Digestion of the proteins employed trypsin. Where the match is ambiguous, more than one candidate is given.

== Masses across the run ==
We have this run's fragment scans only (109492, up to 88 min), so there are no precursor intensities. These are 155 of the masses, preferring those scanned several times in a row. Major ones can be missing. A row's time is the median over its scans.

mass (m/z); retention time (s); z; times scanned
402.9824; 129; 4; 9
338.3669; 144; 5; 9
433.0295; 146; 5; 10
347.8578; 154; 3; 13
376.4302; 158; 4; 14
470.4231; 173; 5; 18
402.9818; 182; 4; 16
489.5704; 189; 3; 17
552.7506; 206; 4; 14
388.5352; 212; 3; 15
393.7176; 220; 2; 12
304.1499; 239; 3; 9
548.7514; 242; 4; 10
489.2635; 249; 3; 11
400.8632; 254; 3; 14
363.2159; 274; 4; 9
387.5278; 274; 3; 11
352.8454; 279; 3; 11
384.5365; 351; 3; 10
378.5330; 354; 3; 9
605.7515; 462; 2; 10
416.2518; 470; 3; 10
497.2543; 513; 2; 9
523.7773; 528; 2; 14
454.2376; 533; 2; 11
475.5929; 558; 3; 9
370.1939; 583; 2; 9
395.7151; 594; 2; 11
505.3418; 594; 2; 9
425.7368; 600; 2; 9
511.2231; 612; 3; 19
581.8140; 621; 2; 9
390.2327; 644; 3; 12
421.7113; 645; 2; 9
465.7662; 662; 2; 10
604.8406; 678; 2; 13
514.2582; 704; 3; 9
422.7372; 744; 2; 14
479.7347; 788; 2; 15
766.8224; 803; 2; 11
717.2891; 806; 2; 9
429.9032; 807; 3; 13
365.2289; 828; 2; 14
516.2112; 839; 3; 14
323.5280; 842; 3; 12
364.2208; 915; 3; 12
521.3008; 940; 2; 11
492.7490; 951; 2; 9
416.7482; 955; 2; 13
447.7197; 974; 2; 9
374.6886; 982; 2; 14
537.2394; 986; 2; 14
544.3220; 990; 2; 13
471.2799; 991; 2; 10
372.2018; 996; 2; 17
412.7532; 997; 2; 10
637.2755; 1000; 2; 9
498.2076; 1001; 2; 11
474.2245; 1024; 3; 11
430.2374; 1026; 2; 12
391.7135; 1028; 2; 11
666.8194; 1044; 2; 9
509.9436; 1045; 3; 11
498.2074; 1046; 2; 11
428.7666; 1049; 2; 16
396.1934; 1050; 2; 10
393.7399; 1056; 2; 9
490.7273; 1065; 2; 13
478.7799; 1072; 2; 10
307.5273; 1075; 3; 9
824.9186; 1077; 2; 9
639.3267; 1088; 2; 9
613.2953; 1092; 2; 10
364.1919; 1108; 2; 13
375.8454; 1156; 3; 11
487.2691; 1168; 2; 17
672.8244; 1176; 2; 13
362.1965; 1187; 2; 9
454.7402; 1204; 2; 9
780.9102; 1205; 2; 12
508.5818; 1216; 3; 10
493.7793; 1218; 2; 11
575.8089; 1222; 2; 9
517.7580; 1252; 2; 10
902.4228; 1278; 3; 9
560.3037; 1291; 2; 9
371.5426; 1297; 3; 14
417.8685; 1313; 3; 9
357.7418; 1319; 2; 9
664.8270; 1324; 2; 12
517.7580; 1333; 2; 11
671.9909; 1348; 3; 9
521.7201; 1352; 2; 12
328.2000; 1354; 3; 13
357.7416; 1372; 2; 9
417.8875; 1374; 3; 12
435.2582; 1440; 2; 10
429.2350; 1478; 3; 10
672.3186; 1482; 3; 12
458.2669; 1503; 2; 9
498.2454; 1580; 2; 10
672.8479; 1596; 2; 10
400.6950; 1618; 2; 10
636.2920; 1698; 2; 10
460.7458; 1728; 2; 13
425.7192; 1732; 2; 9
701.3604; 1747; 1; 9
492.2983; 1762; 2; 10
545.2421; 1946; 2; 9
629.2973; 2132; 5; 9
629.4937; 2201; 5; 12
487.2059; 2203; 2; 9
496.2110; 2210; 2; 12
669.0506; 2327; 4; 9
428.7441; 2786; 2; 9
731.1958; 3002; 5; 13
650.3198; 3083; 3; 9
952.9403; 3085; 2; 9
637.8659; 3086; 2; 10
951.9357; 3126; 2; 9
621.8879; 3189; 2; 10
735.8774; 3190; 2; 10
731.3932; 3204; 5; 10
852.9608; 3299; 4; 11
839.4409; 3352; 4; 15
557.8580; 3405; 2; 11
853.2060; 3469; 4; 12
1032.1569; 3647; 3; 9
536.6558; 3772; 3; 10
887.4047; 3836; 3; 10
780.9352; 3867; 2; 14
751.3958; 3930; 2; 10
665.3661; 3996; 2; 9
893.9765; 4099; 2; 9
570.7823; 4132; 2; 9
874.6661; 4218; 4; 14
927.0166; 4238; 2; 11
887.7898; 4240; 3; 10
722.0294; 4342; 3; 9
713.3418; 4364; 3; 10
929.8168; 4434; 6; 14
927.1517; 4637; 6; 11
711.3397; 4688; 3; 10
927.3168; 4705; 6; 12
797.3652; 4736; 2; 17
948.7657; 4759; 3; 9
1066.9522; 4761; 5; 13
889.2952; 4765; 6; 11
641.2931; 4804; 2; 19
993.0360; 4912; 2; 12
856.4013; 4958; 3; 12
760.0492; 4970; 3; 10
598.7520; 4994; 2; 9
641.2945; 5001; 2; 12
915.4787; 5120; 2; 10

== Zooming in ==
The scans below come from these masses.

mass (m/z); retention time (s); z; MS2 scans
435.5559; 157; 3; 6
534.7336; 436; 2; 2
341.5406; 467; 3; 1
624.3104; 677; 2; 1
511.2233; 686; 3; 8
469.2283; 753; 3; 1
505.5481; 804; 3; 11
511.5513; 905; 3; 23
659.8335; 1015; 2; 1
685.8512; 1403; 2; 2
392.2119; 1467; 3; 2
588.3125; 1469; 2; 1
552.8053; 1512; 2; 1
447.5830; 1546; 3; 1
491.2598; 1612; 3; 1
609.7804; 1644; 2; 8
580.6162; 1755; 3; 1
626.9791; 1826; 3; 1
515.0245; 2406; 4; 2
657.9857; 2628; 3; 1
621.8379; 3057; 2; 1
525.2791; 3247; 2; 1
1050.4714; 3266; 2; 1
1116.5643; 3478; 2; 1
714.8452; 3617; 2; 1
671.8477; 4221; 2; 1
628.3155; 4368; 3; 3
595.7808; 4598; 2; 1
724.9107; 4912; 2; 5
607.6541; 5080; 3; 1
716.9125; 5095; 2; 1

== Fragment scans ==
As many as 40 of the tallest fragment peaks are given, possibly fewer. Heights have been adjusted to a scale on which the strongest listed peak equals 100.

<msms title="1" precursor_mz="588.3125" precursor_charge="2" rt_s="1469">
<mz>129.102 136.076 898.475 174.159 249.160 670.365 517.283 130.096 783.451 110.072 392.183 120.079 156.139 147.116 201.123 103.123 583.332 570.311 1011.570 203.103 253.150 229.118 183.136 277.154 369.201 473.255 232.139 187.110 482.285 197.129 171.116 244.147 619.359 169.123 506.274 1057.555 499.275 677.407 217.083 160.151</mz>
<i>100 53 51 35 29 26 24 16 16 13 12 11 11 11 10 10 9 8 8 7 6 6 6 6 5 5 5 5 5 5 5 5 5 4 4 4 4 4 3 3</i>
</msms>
Proposed peptide: YLDLSTLHGR with an M+1 precursor 90%
Assignments: 110.07 immonium H, 136.08 immonium Y, 201.12 internal-LS, 229.12 internal-LD, 232.14 y2, 249.16 a2, 277.15 b2, 369.20 y3, 392.18 b3, 482.29 y4, 583.33 y5, 670.37 y6, 783.45 y7, 898.48 y8, 1011.57 y9

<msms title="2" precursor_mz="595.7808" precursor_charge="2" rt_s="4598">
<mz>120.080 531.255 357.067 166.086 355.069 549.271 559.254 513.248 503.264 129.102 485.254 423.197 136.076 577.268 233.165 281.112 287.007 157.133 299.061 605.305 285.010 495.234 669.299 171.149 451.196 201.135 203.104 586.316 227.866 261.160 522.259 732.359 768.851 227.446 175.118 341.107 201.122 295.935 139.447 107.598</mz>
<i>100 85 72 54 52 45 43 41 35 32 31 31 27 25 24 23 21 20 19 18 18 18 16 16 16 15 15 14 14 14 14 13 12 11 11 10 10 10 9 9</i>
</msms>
Proposed peptide: FLFNM(ox)IQDF 55%
Assignments: 120.08 immonium F, 166.09 y1, 233.17 a2, 261.16 b2, 281.11 y2, 522.26 y4, 605.31 b5-CH4SO, 669.30 b5

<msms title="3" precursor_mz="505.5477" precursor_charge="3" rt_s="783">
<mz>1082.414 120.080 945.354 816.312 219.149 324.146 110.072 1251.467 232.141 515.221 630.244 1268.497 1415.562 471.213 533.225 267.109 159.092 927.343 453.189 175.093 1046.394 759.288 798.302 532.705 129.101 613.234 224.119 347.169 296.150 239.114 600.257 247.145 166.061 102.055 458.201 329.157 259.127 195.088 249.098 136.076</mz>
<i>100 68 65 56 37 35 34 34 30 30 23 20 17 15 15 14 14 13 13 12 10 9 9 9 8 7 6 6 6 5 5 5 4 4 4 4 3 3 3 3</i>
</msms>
Proposed peptide: VFWHEGEN(-nh3)GEDGR 75%
Assignments: 102.06 immonium E, 110.07 immonium H, 120.08 immonium F, 159.09 immonium W, 219.15 a2, 232.14 y2, 239.11 internal-HE-CO, 247.15 b2, 249.10 internal-HE-H2O, 267.11 internal-HE, 296.15 internal-WH-CO, 324.15 internal-WH, 329.16 y3-H2O, 347.17 y3, 453.19 internal-WHE, 458.20 y4-H2O, 471.21 internal-FWH, 515.22 y5-H2O, 532.71 y10-H2O 2+, 533.23 y5, 600.26 internal-FWHE, 630.24 y6, 759.29 y7, 798.30 y8-H2O, 816.31 y8, 927.34 y9-H2O, 945.35 y9, 1082.41 y10, 1251.47 y11-NH3, 1268.50 y11, 1415.56 y12

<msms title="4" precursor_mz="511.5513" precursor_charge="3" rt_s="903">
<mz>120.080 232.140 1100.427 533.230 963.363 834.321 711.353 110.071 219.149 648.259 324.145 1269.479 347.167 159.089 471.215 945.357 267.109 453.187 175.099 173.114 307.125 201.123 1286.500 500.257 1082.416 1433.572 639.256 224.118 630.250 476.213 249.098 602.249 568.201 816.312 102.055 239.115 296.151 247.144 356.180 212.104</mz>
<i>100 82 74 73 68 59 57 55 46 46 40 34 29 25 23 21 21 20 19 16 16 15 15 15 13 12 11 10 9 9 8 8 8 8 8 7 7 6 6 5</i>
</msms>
Proposed peptide: VFWHEGEN(deam)GEDGR 99%
Assignments: 102.06 immonium E, 110.07 immonium H, 120.08 immonium F, 159.09 immonium W, 219.15 a2, 232.14 y2, 239.12 internal-HE-CO, 247.14 b2, 249.10 internal-HE-H2O, 267.11 internal-HE, 296.15 internal-WH-CO, 324.15 internal-WH, 347.17 y3, 453.19 internal-WHE, 471.22 internal-FWH, 476.21 y4, 533.23 y5, 630.25 y6-H2O, 648.26 y6, 816.31 y8-H2O, 834.32 y8, 945.36 y9-H2O, 963.36 y9, 1082.42 y10-H2O, 1100.43 y10, 1269.48 y11-NH3, 1286.50 y11, 1433.57 y12

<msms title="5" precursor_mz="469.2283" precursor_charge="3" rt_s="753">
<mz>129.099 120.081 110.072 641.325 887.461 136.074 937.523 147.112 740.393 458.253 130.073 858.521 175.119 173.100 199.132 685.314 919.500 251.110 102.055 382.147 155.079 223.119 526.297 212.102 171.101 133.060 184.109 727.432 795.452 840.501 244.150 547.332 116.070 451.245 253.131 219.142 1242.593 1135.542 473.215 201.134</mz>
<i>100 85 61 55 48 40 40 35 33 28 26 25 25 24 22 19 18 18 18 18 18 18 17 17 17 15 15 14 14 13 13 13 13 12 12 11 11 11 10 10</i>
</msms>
Proposed peptide: VGNTM(ox)FVDEHLK 99%
Assignments: 102.06 immonium E, 110.07 immonium H, 120.08 immonium F, 147.11 y1, 199.13 y3 2+, 253.13 b3-H2O, 526.30 y4, 641.33 y5, 740.39 y6, 887.46 y7, 1135.54 y9

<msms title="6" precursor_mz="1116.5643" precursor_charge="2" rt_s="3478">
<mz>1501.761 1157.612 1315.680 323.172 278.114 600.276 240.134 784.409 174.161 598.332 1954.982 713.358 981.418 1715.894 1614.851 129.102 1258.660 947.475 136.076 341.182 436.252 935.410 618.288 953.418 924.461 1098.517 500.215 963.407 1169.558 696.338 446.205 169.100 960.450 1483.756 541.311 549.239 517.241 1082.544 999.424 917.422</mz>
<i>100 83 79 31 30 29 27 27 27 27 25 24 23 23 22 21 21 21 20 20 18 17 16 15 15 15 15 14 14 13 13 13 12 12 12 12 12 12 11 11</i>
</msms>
Proposed peptide: YNPAATIWGTPLYWGHAVSK 99%
Assignments: 129.10 y1-H2O, 136.08 immonium Y, 240.13 internal-PAA, 278.11 b2, 341.18 internal-PAAT, 446.21 b4, 500.22 b5-NH3, 517.24 b5, 541.31 y5, 598.33 y6, 600.28 b6-H2O, 618.29 b6, 713.36 b7-H2O, 784.41 y7, 947.48 y8, 1157.61 y10, 1258.66 y11, 1315.68 y12, 1483.76 y13-H2O, 1501.76 y13, 1614.85 y14, 1715.89 y15

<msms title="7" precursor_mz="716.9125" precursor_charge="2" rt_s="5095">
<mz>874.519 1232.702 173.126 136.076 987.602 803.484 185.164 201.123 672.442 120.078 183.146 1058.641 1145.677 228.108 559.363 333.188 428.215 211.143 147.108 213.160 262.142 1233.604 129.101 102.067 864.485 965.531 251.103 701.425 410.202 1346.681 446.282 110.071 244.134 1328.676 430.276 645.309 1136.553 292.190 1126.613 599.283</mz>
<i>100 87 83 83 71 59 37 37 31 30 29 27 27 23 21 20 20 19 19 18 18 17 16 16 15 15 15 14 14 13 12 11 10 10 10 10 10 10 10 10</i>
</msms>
Proposed peptide: SISSALAMILLGTR 99%
Assignments: 173.13 a2, 201.12 b2, 333.19 y3, 428.22 b5-H2O, 559.36 y5, 672.44 y6, 803.48 y7, 874.52 y8, 987.60 y9, 1058.64 y10, 1145.68 y11, 1232.70 y12

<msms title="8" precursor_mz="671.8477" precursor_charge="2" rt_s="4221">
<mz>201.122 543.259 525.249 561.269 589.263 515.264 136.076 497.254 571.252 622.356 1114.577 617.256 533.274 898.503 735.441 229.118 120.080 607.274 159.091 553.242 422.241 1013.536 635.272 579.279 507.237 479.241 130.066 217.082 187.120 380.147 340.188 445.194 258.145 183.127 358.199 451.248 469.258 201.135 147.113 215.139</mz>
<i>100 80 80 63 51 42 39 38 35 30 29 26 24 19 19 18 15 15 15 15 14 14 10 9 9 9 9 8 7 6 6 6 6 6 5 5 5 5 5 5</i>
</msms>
Proposed peptide: DITDYISLFQK 99%
Assignments: 120.08 immonium F, 136.08 immonium Y, 147.11 y1, 201.12 a2, 229.12 b2, 258.15 y2-NH3, 380.15 internal-TDY, 422.24 y3, 445.19 b4, 622.36 y5, 735.44 y6, 898.50 y7, 1013.54 y8, 1114.58 y9

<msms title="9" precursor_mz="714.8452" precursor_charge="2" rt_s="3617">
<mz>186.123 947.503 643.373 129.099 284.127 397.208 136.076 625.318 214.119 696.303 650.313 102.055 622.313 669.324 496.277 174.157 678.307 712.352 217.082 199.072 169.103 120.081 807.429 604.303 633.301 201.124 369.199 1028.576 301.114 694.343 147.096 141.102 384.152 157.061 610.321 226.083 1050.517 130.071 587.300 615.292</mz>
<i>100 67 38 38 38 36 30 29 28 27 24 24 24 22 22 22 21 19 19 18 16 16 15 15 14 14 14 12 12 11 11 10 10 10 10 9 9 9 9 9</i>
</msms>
Proposed peptide: no confident match

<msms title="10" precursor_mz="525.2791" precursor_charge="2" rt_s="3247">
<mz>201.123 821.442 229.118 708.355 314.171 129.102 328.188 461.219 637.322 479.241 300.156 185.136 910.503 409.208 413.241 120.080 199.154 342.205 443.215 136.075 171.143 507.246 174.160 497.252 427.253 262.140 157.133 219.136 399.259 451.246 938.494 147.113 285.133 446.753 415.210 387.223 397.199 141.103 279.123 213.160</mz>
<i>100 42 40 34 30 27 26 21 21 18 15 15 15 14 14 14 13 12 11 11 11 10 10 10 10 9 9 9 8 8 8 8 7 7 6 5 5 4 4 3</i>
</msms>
Proposed peptide: DIIALDFDK 50%; alternatively DILALDFDK 50%
Assignments, taking the likeliest candidate: 120.08 immonium F, 129.10 y1-H2O, 147.11 y1, 201.12 a2, 229.12 b2, 262.14 y2, 300.16 internal-ALD, 342.21 b3, 409.21 y3, 413.24 b4, 637.32 y5, 708.36 y6, 821.44 y7

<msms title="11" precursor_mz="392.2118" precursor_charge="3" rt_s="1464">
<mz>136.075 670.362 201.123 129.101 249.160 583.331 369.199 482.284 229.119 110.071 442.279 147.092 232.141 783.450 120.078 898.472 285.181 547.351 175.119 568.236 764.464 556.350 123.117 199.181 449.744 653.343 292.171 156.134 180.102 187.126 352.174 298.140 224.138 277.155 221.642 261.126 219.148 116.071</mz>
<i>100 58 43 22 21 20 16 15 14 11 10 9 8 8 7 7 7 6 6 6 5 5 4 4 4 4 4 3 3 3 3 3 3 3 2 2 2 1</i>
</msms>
Proposed peptide: YLDLSTLHGR 99%
Assignments: 110.07 immonium H, 136.08 immonium Y, 175.12 y1, 201.12 internal-LS, 229.12 internal-LD, 232.14 y2, 249.16 a2, 277.16 b2, 292.17 y5 2+, 352.17 y3-NH3, 369.20 y3, 449.74 y8 2+, 482.28 y4, 583.33 y5, 653.34 y6-NH3, 670.36 y6, 783.45 y7, 898.47 y8

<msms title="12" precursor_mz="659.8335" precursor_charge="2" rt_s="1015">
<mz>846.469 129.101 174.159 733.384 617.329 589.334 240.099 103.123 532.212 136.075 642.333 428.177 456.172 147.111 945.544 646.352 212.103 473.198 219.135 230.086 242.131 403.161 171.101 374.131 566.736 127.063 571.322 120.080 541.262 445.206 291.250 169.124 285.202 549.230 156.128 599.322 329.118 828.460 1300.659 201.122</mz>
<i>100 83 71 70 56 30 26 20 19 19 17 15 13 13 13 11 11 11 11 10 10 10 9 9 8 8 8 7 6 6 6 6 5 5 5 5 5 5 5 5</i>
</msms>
Proposed peptide: GSDNVISIQTER 90%
Assignments: 374.13 b4, 445.21 a5, 456.17 b5-NH3, 473.20 b5, 646.35 y5, 733.38 y6, 828.46 y7-H2O, 846.47 y7, 945.54 y8

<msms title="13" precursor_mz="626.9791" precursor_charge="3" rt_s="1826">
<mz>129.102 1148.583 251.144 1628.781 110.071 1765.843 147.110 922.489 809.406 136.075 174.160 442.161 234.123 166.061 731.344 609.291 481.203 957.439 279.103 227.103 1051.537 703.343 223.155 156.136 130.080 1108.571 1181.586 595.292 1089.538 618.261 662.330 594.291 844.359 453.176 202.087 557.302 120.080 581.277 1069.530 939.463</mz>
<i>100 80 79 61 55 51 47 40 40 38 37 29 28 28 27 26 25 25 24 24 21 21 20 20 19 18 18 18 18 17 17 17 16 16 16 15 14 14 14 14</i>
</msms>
Proposed peptide: LHVEDHPELFADDTIK 99%
Assignments: 110.07 immonium H, 120.08 immonium F, 129.10 y1-H2O, 223.16 a2, 227.10 internal-PE, 481.20 internal-HVED, 594.29 b5, 609.29 b10 2+, 662.33 y6, 731.34 b6, 809.41 y7, 922.49 y8, 957.44 b8, 1051.54 y9, 1148.58 y10, 1628.78 y14, 1765.84 y15

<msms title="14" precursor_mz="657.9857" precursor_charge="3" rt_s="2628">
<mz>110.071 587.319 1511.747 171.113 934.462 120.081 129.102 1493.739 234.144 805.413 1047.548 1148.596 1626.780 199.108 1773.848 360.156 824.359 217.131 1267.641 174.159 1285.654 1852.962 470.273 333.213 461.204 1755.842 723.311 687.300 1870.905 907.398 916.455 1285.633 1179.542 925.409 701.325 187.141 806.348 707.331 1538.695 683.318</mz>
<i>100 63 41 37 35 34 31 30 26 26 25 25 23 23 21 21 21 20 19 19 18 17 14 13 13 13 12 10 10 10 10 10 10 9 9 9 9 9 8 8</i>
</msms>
Proposed peptide: TPFDPEHTIESTFHVSK 99%
Assignments: 110.07 immonium H, 120.08 immonium F, 129.10 y1-H2O, 171.11 a2, 199.11 b2, 234.14 y2, 333.21 y3, 360.16 internal-PFD, 461.20 b4, 470.27 y4, 687.30 b6, 723.31 internal-PFDPEH, 806.35 b7-H2O, 824.36 b7, 907.40 b8-H2O, 916.46 y8-H2O, 925.41 b8, 934.46 y8, 1047.55 y9, 1148.60 y10, 1267.64 y11-H2O, 1285.65 y11, 1493.74 y13-H2O, 1511.75 y13, 1626.78 y14, 1755.84 y15-H2O, 1773.85 y15, 1870.91 y16

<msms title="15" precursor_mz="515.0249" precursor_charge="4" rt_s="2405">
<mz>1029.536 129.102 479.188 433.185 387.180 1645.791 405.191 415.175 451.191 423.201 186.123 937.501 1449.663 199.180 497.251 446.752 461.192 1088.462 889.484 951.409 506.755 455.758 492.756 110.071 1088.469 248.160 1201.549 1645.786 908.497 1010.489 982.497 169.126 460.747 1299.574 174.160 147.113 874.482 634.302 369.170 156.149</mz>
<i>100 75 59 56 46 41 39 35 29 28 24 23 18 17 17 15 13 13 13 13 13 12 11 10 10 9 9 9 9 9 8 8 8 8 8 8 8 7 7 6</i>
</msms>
Proposed peptide: LLGKPVTFLHDCVGDDVTK 90%
Assignments: 110.07 immonium H, 129.10 y1-H2O, 147.11 y1, 199.18 a2, 248.16 y2, 634.30 y6, 951.41 y9, 1088.47 y10, 1201.55 y11, 1449.66 y13, 1645.79 y15

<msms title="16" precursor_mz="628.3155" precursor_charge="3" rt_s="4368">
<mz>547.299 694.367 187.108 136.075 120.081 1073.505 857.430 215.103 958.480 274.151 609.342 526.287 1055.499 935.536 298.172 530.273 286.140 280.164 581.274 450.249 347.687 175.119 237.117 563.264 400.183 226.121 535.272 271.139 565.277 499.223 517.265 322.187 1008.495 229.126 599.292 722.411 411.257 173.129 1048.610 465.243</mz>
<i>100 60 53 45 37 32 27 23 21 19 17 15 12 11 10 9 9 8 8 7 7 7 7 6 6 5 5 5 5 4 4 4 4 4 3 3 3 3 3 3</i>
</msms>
Proposed peptide: DVANPSLLDTYFPQFR 99%
Assignments: 120.08 immonium F, 136.08 immonium Y, 175.12 y1, 187.11 a2, 215.10 b2, 226.12 internal-PQ, 274.15 y4 2+, 286.14 b3, 322.19 y2, 347.69 y5 2+, 400.18 b4, 411.26 internal-PSLL, 450.25 y3, 526.29 internal-PSLLD, 530.27 y4-NH3, 547.30 y4, 694.37 y5, 857.43 y6, 958.48 y7, 1008.50 b10-H2O, 1055.50 y8-H2O, 1073.51 y8

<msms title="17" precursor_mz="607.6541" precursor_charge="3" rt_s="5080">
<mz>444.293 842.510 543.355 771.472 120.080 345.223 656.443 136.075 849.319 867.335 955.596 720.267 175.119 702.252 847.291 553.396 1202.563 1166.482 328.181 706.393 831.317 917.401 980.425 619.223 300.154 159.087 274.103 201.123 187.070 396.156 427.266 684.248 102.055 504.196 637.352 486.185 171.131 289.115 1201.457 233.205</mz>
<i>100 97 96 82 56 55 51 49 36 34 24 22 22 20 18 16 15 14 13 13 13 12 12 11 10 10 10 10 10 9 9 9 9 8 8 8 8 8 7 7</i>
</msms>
Proposed peptide: SGETEDPFIADLVVGLR with an M+3 precursor 99%
Assignments: 102.06 immonium E, 120.08 immonium F, 175.12 y1, 187.07 internal-GE, 274.10 b3, 300.15 internal-IAD, 345.22 y3, 427.27 y4-NH3, 444.29 y4, 486.19 b5-H2O, 504.20 b5, 543.36 y5, 619.22 b6, 656.44 y6, 771.47 y7, 842.51 y8, 955.60 y9

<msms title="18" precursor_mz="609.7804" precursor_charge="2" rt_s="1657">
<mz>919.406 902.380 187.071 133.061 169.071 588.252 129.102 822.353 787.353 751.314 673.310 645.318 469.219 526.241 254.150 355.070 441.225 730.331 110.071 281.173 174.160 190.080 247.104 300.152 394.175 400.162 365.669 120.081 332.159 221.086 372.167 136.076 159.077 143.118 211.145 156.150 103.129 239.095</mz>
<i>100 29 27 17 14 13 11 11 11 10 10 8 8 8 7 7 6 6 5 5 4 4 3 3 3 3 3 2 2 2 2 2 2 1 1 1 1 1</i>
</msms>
Proposed peptide: EGIPAYHGFGGN 99%
Assignments: 110.07 immonium H, 120.08 immonium F, 133.06 y1, 136.08 immonium Y, 159.08 a2, 187.07 b2, 190.08 y2, 211.15 internal-IP, 247.10 y3, 300.15 b3, 332.16 internal-PAY, 372.17 internal-AYH, 394.18 y4, 469.22 internal-PAYH, 526.24 internal-PAYHG, 588.25 y6, 673.31 internal-PAYHGF, 751.31 y7, 822.35 y8, 902.38 y9-NH3, 919.41 y9

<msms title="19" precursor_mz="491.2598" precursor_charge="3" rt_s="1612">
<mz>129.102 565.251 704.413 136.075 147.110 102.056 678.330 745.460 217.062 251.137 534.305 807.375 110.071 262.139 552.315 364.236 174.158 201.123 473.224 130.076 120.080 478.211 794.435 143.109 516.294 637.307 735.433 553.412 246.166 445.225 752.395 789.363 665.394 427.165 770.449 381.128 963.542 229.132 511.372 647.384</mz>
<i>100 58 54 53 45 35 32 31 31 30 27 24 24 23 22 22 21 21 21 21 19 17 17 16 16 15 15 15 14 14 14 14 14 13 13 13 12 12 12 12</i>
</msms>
Proposed peptide: LHLSTIELSSEDK 99%
Assignments: 102.06 immonium E, 110.07 immonium H, 129.10 y1-H2O, 262.14 y2, 364.24 b3, 478.21 y4, 534.31 b5-H2O, 552.32 b5, 565.25 y5, 647.38 b6-H2O, 665.39 b6, 678.33 y6, 789.36 y7-H2O, 794.44 b7, 807.38 y7

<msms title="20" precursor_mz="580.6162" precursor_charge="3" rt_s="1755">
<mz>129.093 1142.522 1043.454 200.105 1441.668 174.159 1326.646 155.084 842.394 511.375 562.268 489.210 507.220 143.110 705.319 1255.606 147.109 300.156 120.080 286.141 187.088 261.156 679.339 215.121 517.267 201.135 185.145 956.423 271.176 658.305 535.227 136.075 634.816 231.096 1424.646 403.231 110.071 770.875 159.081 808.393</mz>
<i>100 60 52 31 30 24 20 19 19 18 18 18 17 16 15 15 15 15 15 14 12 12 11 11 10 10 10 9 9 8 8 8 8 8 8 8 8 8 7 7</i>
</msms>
Proposed peptide: AGAVDAIVSNHWEEGGK 99%
Assignments: 110.07 immonium H, 187.09 y4-NH3 2+, 200.11 b3, 261.16 y3, 286.14 internal-AVD, 300.16 internal-DAI, 705.32 y6, 770.88 y14 2+, 956.42 y8, 1043.45 y9, 1142.52 y10, 1255.61 y11, 1326.65 y12, 1424.65 y13-NH3, 1441.67 y13

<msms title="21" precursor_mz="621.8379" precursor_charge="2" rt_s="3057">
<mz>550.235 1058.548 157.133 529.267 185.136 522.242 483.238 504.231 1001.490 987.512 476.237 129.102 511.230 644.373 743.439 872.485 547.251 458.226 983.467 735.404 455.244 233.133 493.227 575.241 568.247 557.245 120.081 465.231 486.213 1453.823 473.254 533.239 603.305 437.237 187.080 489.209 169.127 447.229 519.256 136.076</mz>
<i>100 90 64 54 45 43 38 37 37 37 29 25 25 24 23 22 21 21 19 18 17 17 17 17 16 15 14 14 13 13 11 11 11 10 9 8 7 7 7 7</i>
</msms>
Proposed peptide: AIADEVDQILR 99%
Assignments: 157.13 a2, 644.37 y5, 743.44 y6, 872.49 y7, 987.51 y8, 1058.55 y9

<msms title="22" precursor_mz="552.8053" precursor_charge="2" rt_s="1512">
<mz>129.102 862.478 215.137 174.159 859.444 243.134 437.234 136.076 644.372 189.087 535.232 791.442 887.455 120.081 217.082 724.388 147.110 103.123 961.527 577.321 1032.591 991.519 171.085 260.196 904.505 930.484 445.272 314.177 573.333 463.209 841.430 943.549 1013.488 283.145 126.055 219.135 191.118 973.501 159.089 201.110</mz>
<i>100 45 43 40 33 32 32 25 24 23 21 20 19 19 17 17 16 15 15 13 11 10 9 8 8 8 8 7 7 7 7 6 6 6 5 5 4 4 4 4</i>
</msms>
Proposed peptide: LEAFAQNLAK 99%
Assignments: 120.08 immonium F, 129.10 y1-H2O, 147.11 y1, 215.14 a2, 243.13 b2, 314.18 b3, 445.27 y4, 573.33 y5, 644.37 y6, 791.44 y7, 862.48 y8, 887.46 b8, 973.50 y9-H2O, 991.52 y9

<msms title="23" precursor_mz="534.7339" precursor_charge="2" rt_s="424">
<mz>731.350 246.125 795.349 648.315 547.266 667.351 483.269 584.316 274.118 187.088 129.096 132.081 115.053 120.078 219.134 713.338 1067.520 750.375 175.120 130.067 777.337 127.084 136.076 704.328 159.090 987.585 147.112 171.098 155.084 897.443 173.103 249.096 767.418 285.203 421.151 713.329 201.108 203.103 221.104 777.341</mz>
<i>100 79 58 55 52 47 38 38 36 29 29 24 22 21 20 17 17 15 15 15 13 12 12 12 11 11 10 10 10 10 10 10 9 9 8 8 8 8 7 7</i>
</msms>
Proposed peptide: SWM(ox)TPM(ox)GAR 99%
Assignments: 159.09 immonium W, 175.12 y1, 246.13 a2, 274.12 b2, 421.15 b3, 483.27 y5-CH4SO, 547.27 y5, 584.32 y6-CH4SO, 648.32 y6, 731.35 y7-CH4SO, 777.34 y7-H2O, 795.35 y7

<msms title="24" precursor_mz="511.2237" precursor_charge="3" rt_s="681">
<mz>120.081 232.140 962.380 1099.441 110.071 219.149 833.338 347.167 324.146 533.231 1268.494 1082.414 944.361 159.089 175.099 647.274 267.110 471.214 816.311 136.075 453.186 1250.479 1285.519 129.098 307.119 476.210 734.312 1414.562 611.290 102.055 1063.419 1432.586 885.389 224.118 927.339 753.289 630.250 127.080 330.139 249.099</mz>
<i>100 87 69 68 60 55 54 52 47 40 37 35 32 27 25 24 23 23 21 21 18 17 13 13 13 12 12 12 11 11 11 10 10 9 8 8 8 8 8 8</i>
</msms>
Relative to scan 4, the neutral mass is about 0.98 Da lighter. The peaks in common include scan 4's y2, y3, y4 and y5. Moved by the same mass: that scan's y6 to 647.27, y8 to 833.34, y9 to 962.38, y10 to 1099.44, y11 to 1285.52.
Proposed peptide: VFWHEGENGEDGR 99%
Assignments: 102.06 immonium E, 110.07 immonium H, 120.08 immonium F, 159.09 immonium W, 219.15 a2, 232.14 y2, 249.10 internal-HE-H2O, 267.11 internal-HE, 324.15 internal-WH, 330.14 y3-NH3, 347.17 y3, 453.19 internal-WHE, 471.21 internal-FWH, 476.21 y4, 533.23 y5, 630.25 y6-NH3, 647.27 y6, 816.31 y8-NH3, 833.34 y8, 885.39 b7, 962.38 y9, 1082.41 y10-NH3, 1099.44 y10, 1268.49 y11-NH3, 1285.52 y11, 1432.59 y12

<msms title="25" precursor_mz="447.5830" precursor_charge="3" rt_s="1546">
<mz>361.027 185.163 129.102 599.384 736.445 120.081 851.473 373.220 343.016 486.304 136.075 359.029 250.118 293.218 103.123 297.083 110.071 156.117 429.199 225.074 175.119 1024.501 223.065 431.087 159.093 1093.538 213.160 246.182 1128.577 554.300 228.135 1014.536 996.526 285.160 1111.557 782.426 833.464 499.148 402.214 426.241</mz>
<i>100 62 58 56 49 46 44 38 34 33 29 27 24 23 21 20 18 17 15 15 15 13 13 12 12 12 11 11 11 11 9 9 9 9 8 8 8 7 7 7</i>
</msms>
Proposed peptide: VINYN(deam)HLLPTR 99%
Assignments: 110.07 immonium H, 136.08 immonium Y, 175.12 y1, 185.16 a2, 213.16 b2, 228.14 internal-IN, 373.22 y3, 426.24 y7 2+, 486.30 y4, 599.38 y5, 736.45 y6, 833.46 y7-H2O, 851.47 y7, 996.53 y8-H2O, 1014.54 y8, 1111.56 y9-NH3, 1128.58 y9

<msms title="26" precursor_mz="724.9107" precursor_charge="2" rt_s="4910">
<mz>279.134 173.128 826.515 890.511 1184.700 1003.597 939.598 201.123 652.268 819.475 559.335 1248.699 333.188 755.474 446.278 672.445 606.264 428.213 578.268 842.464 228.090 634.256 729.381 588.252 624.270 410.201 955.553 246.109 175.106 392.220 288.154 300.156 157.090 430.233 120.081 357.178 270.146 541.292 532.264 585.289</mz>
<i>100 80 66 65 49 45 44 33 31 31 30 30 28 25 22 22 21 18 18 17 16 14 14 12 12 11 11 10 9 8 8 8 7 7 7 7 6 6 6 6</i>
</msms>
Against scan 7, the neutral mass is about 16.00 Da heavier. The peaks in common include that scan's b2, y3 and y6. Moved by the same mass: that scan's y7 to 819.48, y8 to 890.51, y9 to 1003.60, y12 to 1248.70.
Proposed peptide: SISSALAM(ox)ILLGTR 99%
Assignments: 173.13 a2, 201.12 b2, 246.11 internal-SSA, 270.15 b3-H2O, 288.15 b3, 333.19 y3, 357.18 b4-H2O, 428.21 b5-H2O, 672.45 y6, 755.47 y7-CH4SO, 819.48 y7, 826.52 y8-CH4SO, 890.51 y8, 939.60 y9-CH4SO, 1003.60 y9, 1184.70 y12-CH4SO, 1248.70 y12

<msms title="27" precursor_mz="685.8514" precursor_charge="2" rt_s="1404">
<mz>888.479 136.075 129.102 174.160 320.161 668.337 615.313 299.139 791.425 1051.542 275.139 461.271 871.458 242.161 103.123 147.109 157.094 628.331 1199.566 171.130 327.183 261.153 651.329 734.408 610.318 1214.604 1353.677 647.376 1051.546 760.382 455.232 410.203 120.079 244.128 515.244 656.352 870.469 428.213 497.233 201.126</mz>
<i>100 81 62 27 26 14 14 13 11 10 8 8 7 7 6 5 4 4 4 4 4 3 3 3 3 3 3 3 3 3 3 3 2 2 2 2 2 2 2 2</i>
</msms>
Proposed peptide: GVYYPGSSVSLNK 99%
Assignments: 129.10 a2, 136.08 immonium Y, 244.13 y2-NH3, 261.15 y2, 320.16 b3, 428.21 internal-PGSSV, 461.27 y4, 515.24 internal-PGSSVS, 647.38 y6, 734.41 y7, 791.43 y8, 870.47 y9-H2O, 871.46 y9-NH3, 888.48 y9, 1051.54 y10, 1214.60 y11

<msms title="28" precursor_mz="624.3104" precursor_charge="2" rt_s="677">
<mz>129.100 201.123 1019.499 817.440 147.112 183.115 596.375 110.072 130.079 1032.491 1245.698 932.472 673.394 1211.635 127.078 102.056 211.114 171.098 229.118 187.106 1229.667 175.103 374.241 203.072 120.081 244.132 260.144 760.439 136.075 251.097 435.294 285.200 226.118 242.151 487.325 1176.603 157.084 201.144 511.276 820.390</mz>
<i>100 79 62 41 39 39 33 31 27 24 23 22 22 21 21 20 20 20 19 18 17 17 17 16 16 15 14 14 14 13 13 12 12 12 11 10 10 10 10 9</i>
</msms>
Proposed peptide: EVSDGSGEINIK 99%
Assignments: 102.06 a1, 147.11 y1, 201.12 a2, 229.12 b2, 374.24 y3, 487.33 y4, 673.39 y6, 817.44 y8, 932.47 y9, 1019.50 y10

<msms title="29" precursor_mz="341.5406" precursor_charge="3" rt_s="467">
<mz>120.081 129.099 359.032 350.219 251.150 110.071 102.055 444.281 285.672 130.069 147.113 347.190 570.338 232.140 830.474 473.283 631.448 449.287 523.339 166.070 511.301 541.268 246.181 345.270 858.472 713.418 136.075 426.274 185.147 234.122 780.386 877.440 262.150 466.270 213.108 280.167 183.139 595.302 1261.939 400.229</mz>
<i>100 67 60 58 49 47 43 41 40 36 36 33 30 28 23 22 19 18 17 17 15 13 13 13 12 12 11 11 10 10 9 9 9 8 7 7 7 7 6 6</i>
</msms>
Proposed peptide: IHVVEPTVK with an M+1 precursor 99%
Assignments: 102.06 immonium E, 110.07 immonium H, 147.11 y1, 246.18 y2, 251.15 b2, 350.22 b3, 426.27 y4-H2O, 444.28 y4, 449.29 b4

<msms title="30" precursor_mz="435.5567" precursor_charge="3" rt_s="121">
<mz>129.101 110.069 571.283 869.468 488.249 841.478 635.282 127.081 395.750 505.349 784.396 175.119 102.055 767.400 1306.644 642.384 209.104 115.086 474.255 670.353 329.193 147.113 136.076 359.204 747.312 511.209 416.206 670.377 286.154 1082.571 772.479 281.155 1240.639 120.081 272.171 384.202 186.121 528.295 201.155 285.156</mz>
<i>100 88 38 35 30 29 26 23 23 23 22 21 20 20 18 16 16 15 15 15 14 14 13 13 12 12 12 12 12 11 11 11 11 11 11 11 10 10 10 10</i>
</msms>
Proposed peptide: KHHAPVM(ox)ESPR 99%
Assignments: 102.06 immonium E, 110.07 immonium H, 175.12 y1, 272.17 y2, 286.15 b5 2+, 359.20 y3, 416.21 y7 2+, 474.26 b4, 488.25 y4, 571.28 y5-CH4SO, 635.28 y5, 642.38 a6, 670.35 y6-CH4SO, 670.38 b6, 767.40 y7-CH4SO

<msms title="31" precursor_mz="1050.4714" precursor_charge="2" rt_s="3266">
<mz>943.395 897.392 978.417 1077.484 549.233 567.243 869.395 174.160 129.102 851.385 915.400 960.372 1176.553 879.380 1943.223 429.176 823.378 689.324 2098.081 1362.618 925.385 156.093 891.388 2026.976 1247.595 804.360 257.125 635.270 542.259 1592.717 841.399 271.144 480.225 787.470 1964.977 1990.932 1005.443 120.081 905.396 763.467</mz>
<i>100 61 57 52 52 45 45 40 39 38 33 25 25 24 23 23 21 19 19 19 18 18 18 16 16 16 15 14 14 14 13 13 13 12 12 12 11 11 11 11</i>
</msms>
Proposed peptide: GVMGYTEDAVVSSDFLGDTH 90%
Assignments: 120.08 immonium F, 129.10 a2, 257.13 y2, 429.18 y4, 542.26 y5, 689.32 y6, 804.36 y7, 869.40 y16-H2O 2+, 891.39 y8, 978.42 y9, 1005.44 b10-H2O, 1077.48 y10, 1176.55 y11, 1247.60 y12, 1362.62 y13, 1592.72 y15

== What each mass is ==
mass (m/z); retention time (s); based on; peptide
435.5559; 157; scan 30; KHHAPVM(ox)ESPR
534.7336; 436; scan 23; SWM(ox)TPM(ox)GAR
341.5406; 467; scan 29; IHVVEPTVK with an M+1 precursor
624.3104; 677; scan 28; EVSDGSGEINIK
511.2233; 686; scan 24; VFWHEGENGEDGR
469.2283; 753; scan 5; VGNTM(ox)FVDEHLK
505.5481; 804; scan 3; VFWHEGEN(-nh3)GEDGR (uncertain)
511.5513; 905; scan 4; VFWHEGEN(deam)GEDGR
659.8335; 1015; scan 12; GSDNVISIQTER
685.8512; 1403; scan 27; GVYYPGSSVSLNK
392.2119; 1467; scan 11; YLDLSTLHGR
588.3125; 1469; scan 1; YLDLSTLHGR with an M+1 precursor
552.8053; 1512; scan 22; LEAFAQNLAK
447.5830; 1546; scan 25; VINYN(deam)HLLPTR
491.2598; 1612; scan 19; LHLSTIELSSEDK
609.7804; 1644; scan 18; EGIPAYHGFGGN
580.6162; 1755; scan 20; AGAVDAIVSNHWEEGGK
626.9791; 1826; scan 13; LHVEDHPELFADDTIK
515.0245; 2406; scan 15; LLGKPVTFLHDCVGDDVTK
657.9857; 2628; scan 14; TPFDPEHTIESTFHVSK
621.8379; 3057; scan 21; AIADEVDQILR
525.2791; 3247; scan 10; DIIALDFDK (I or L uncertain)
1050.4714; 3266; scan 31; GVMGYTEDAVVSSDFLGDTH
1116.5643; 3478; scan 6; YNPAATIWGTPLYWGHAVSK
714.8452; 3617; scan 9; not assigned
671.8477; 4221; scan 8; DITDYISLFQK
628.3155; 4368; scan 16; DVANPSLLDTYFPQFR
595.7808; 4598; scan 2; FLFNM(ox)IQDF (uncertain)
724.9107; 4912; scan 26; SISSALAM(ox)ILLGTR
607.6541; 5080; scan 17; SGETEDPFIADLVVGLR with an M+3 precursor
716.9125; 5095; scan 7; SISSALAMILLGTR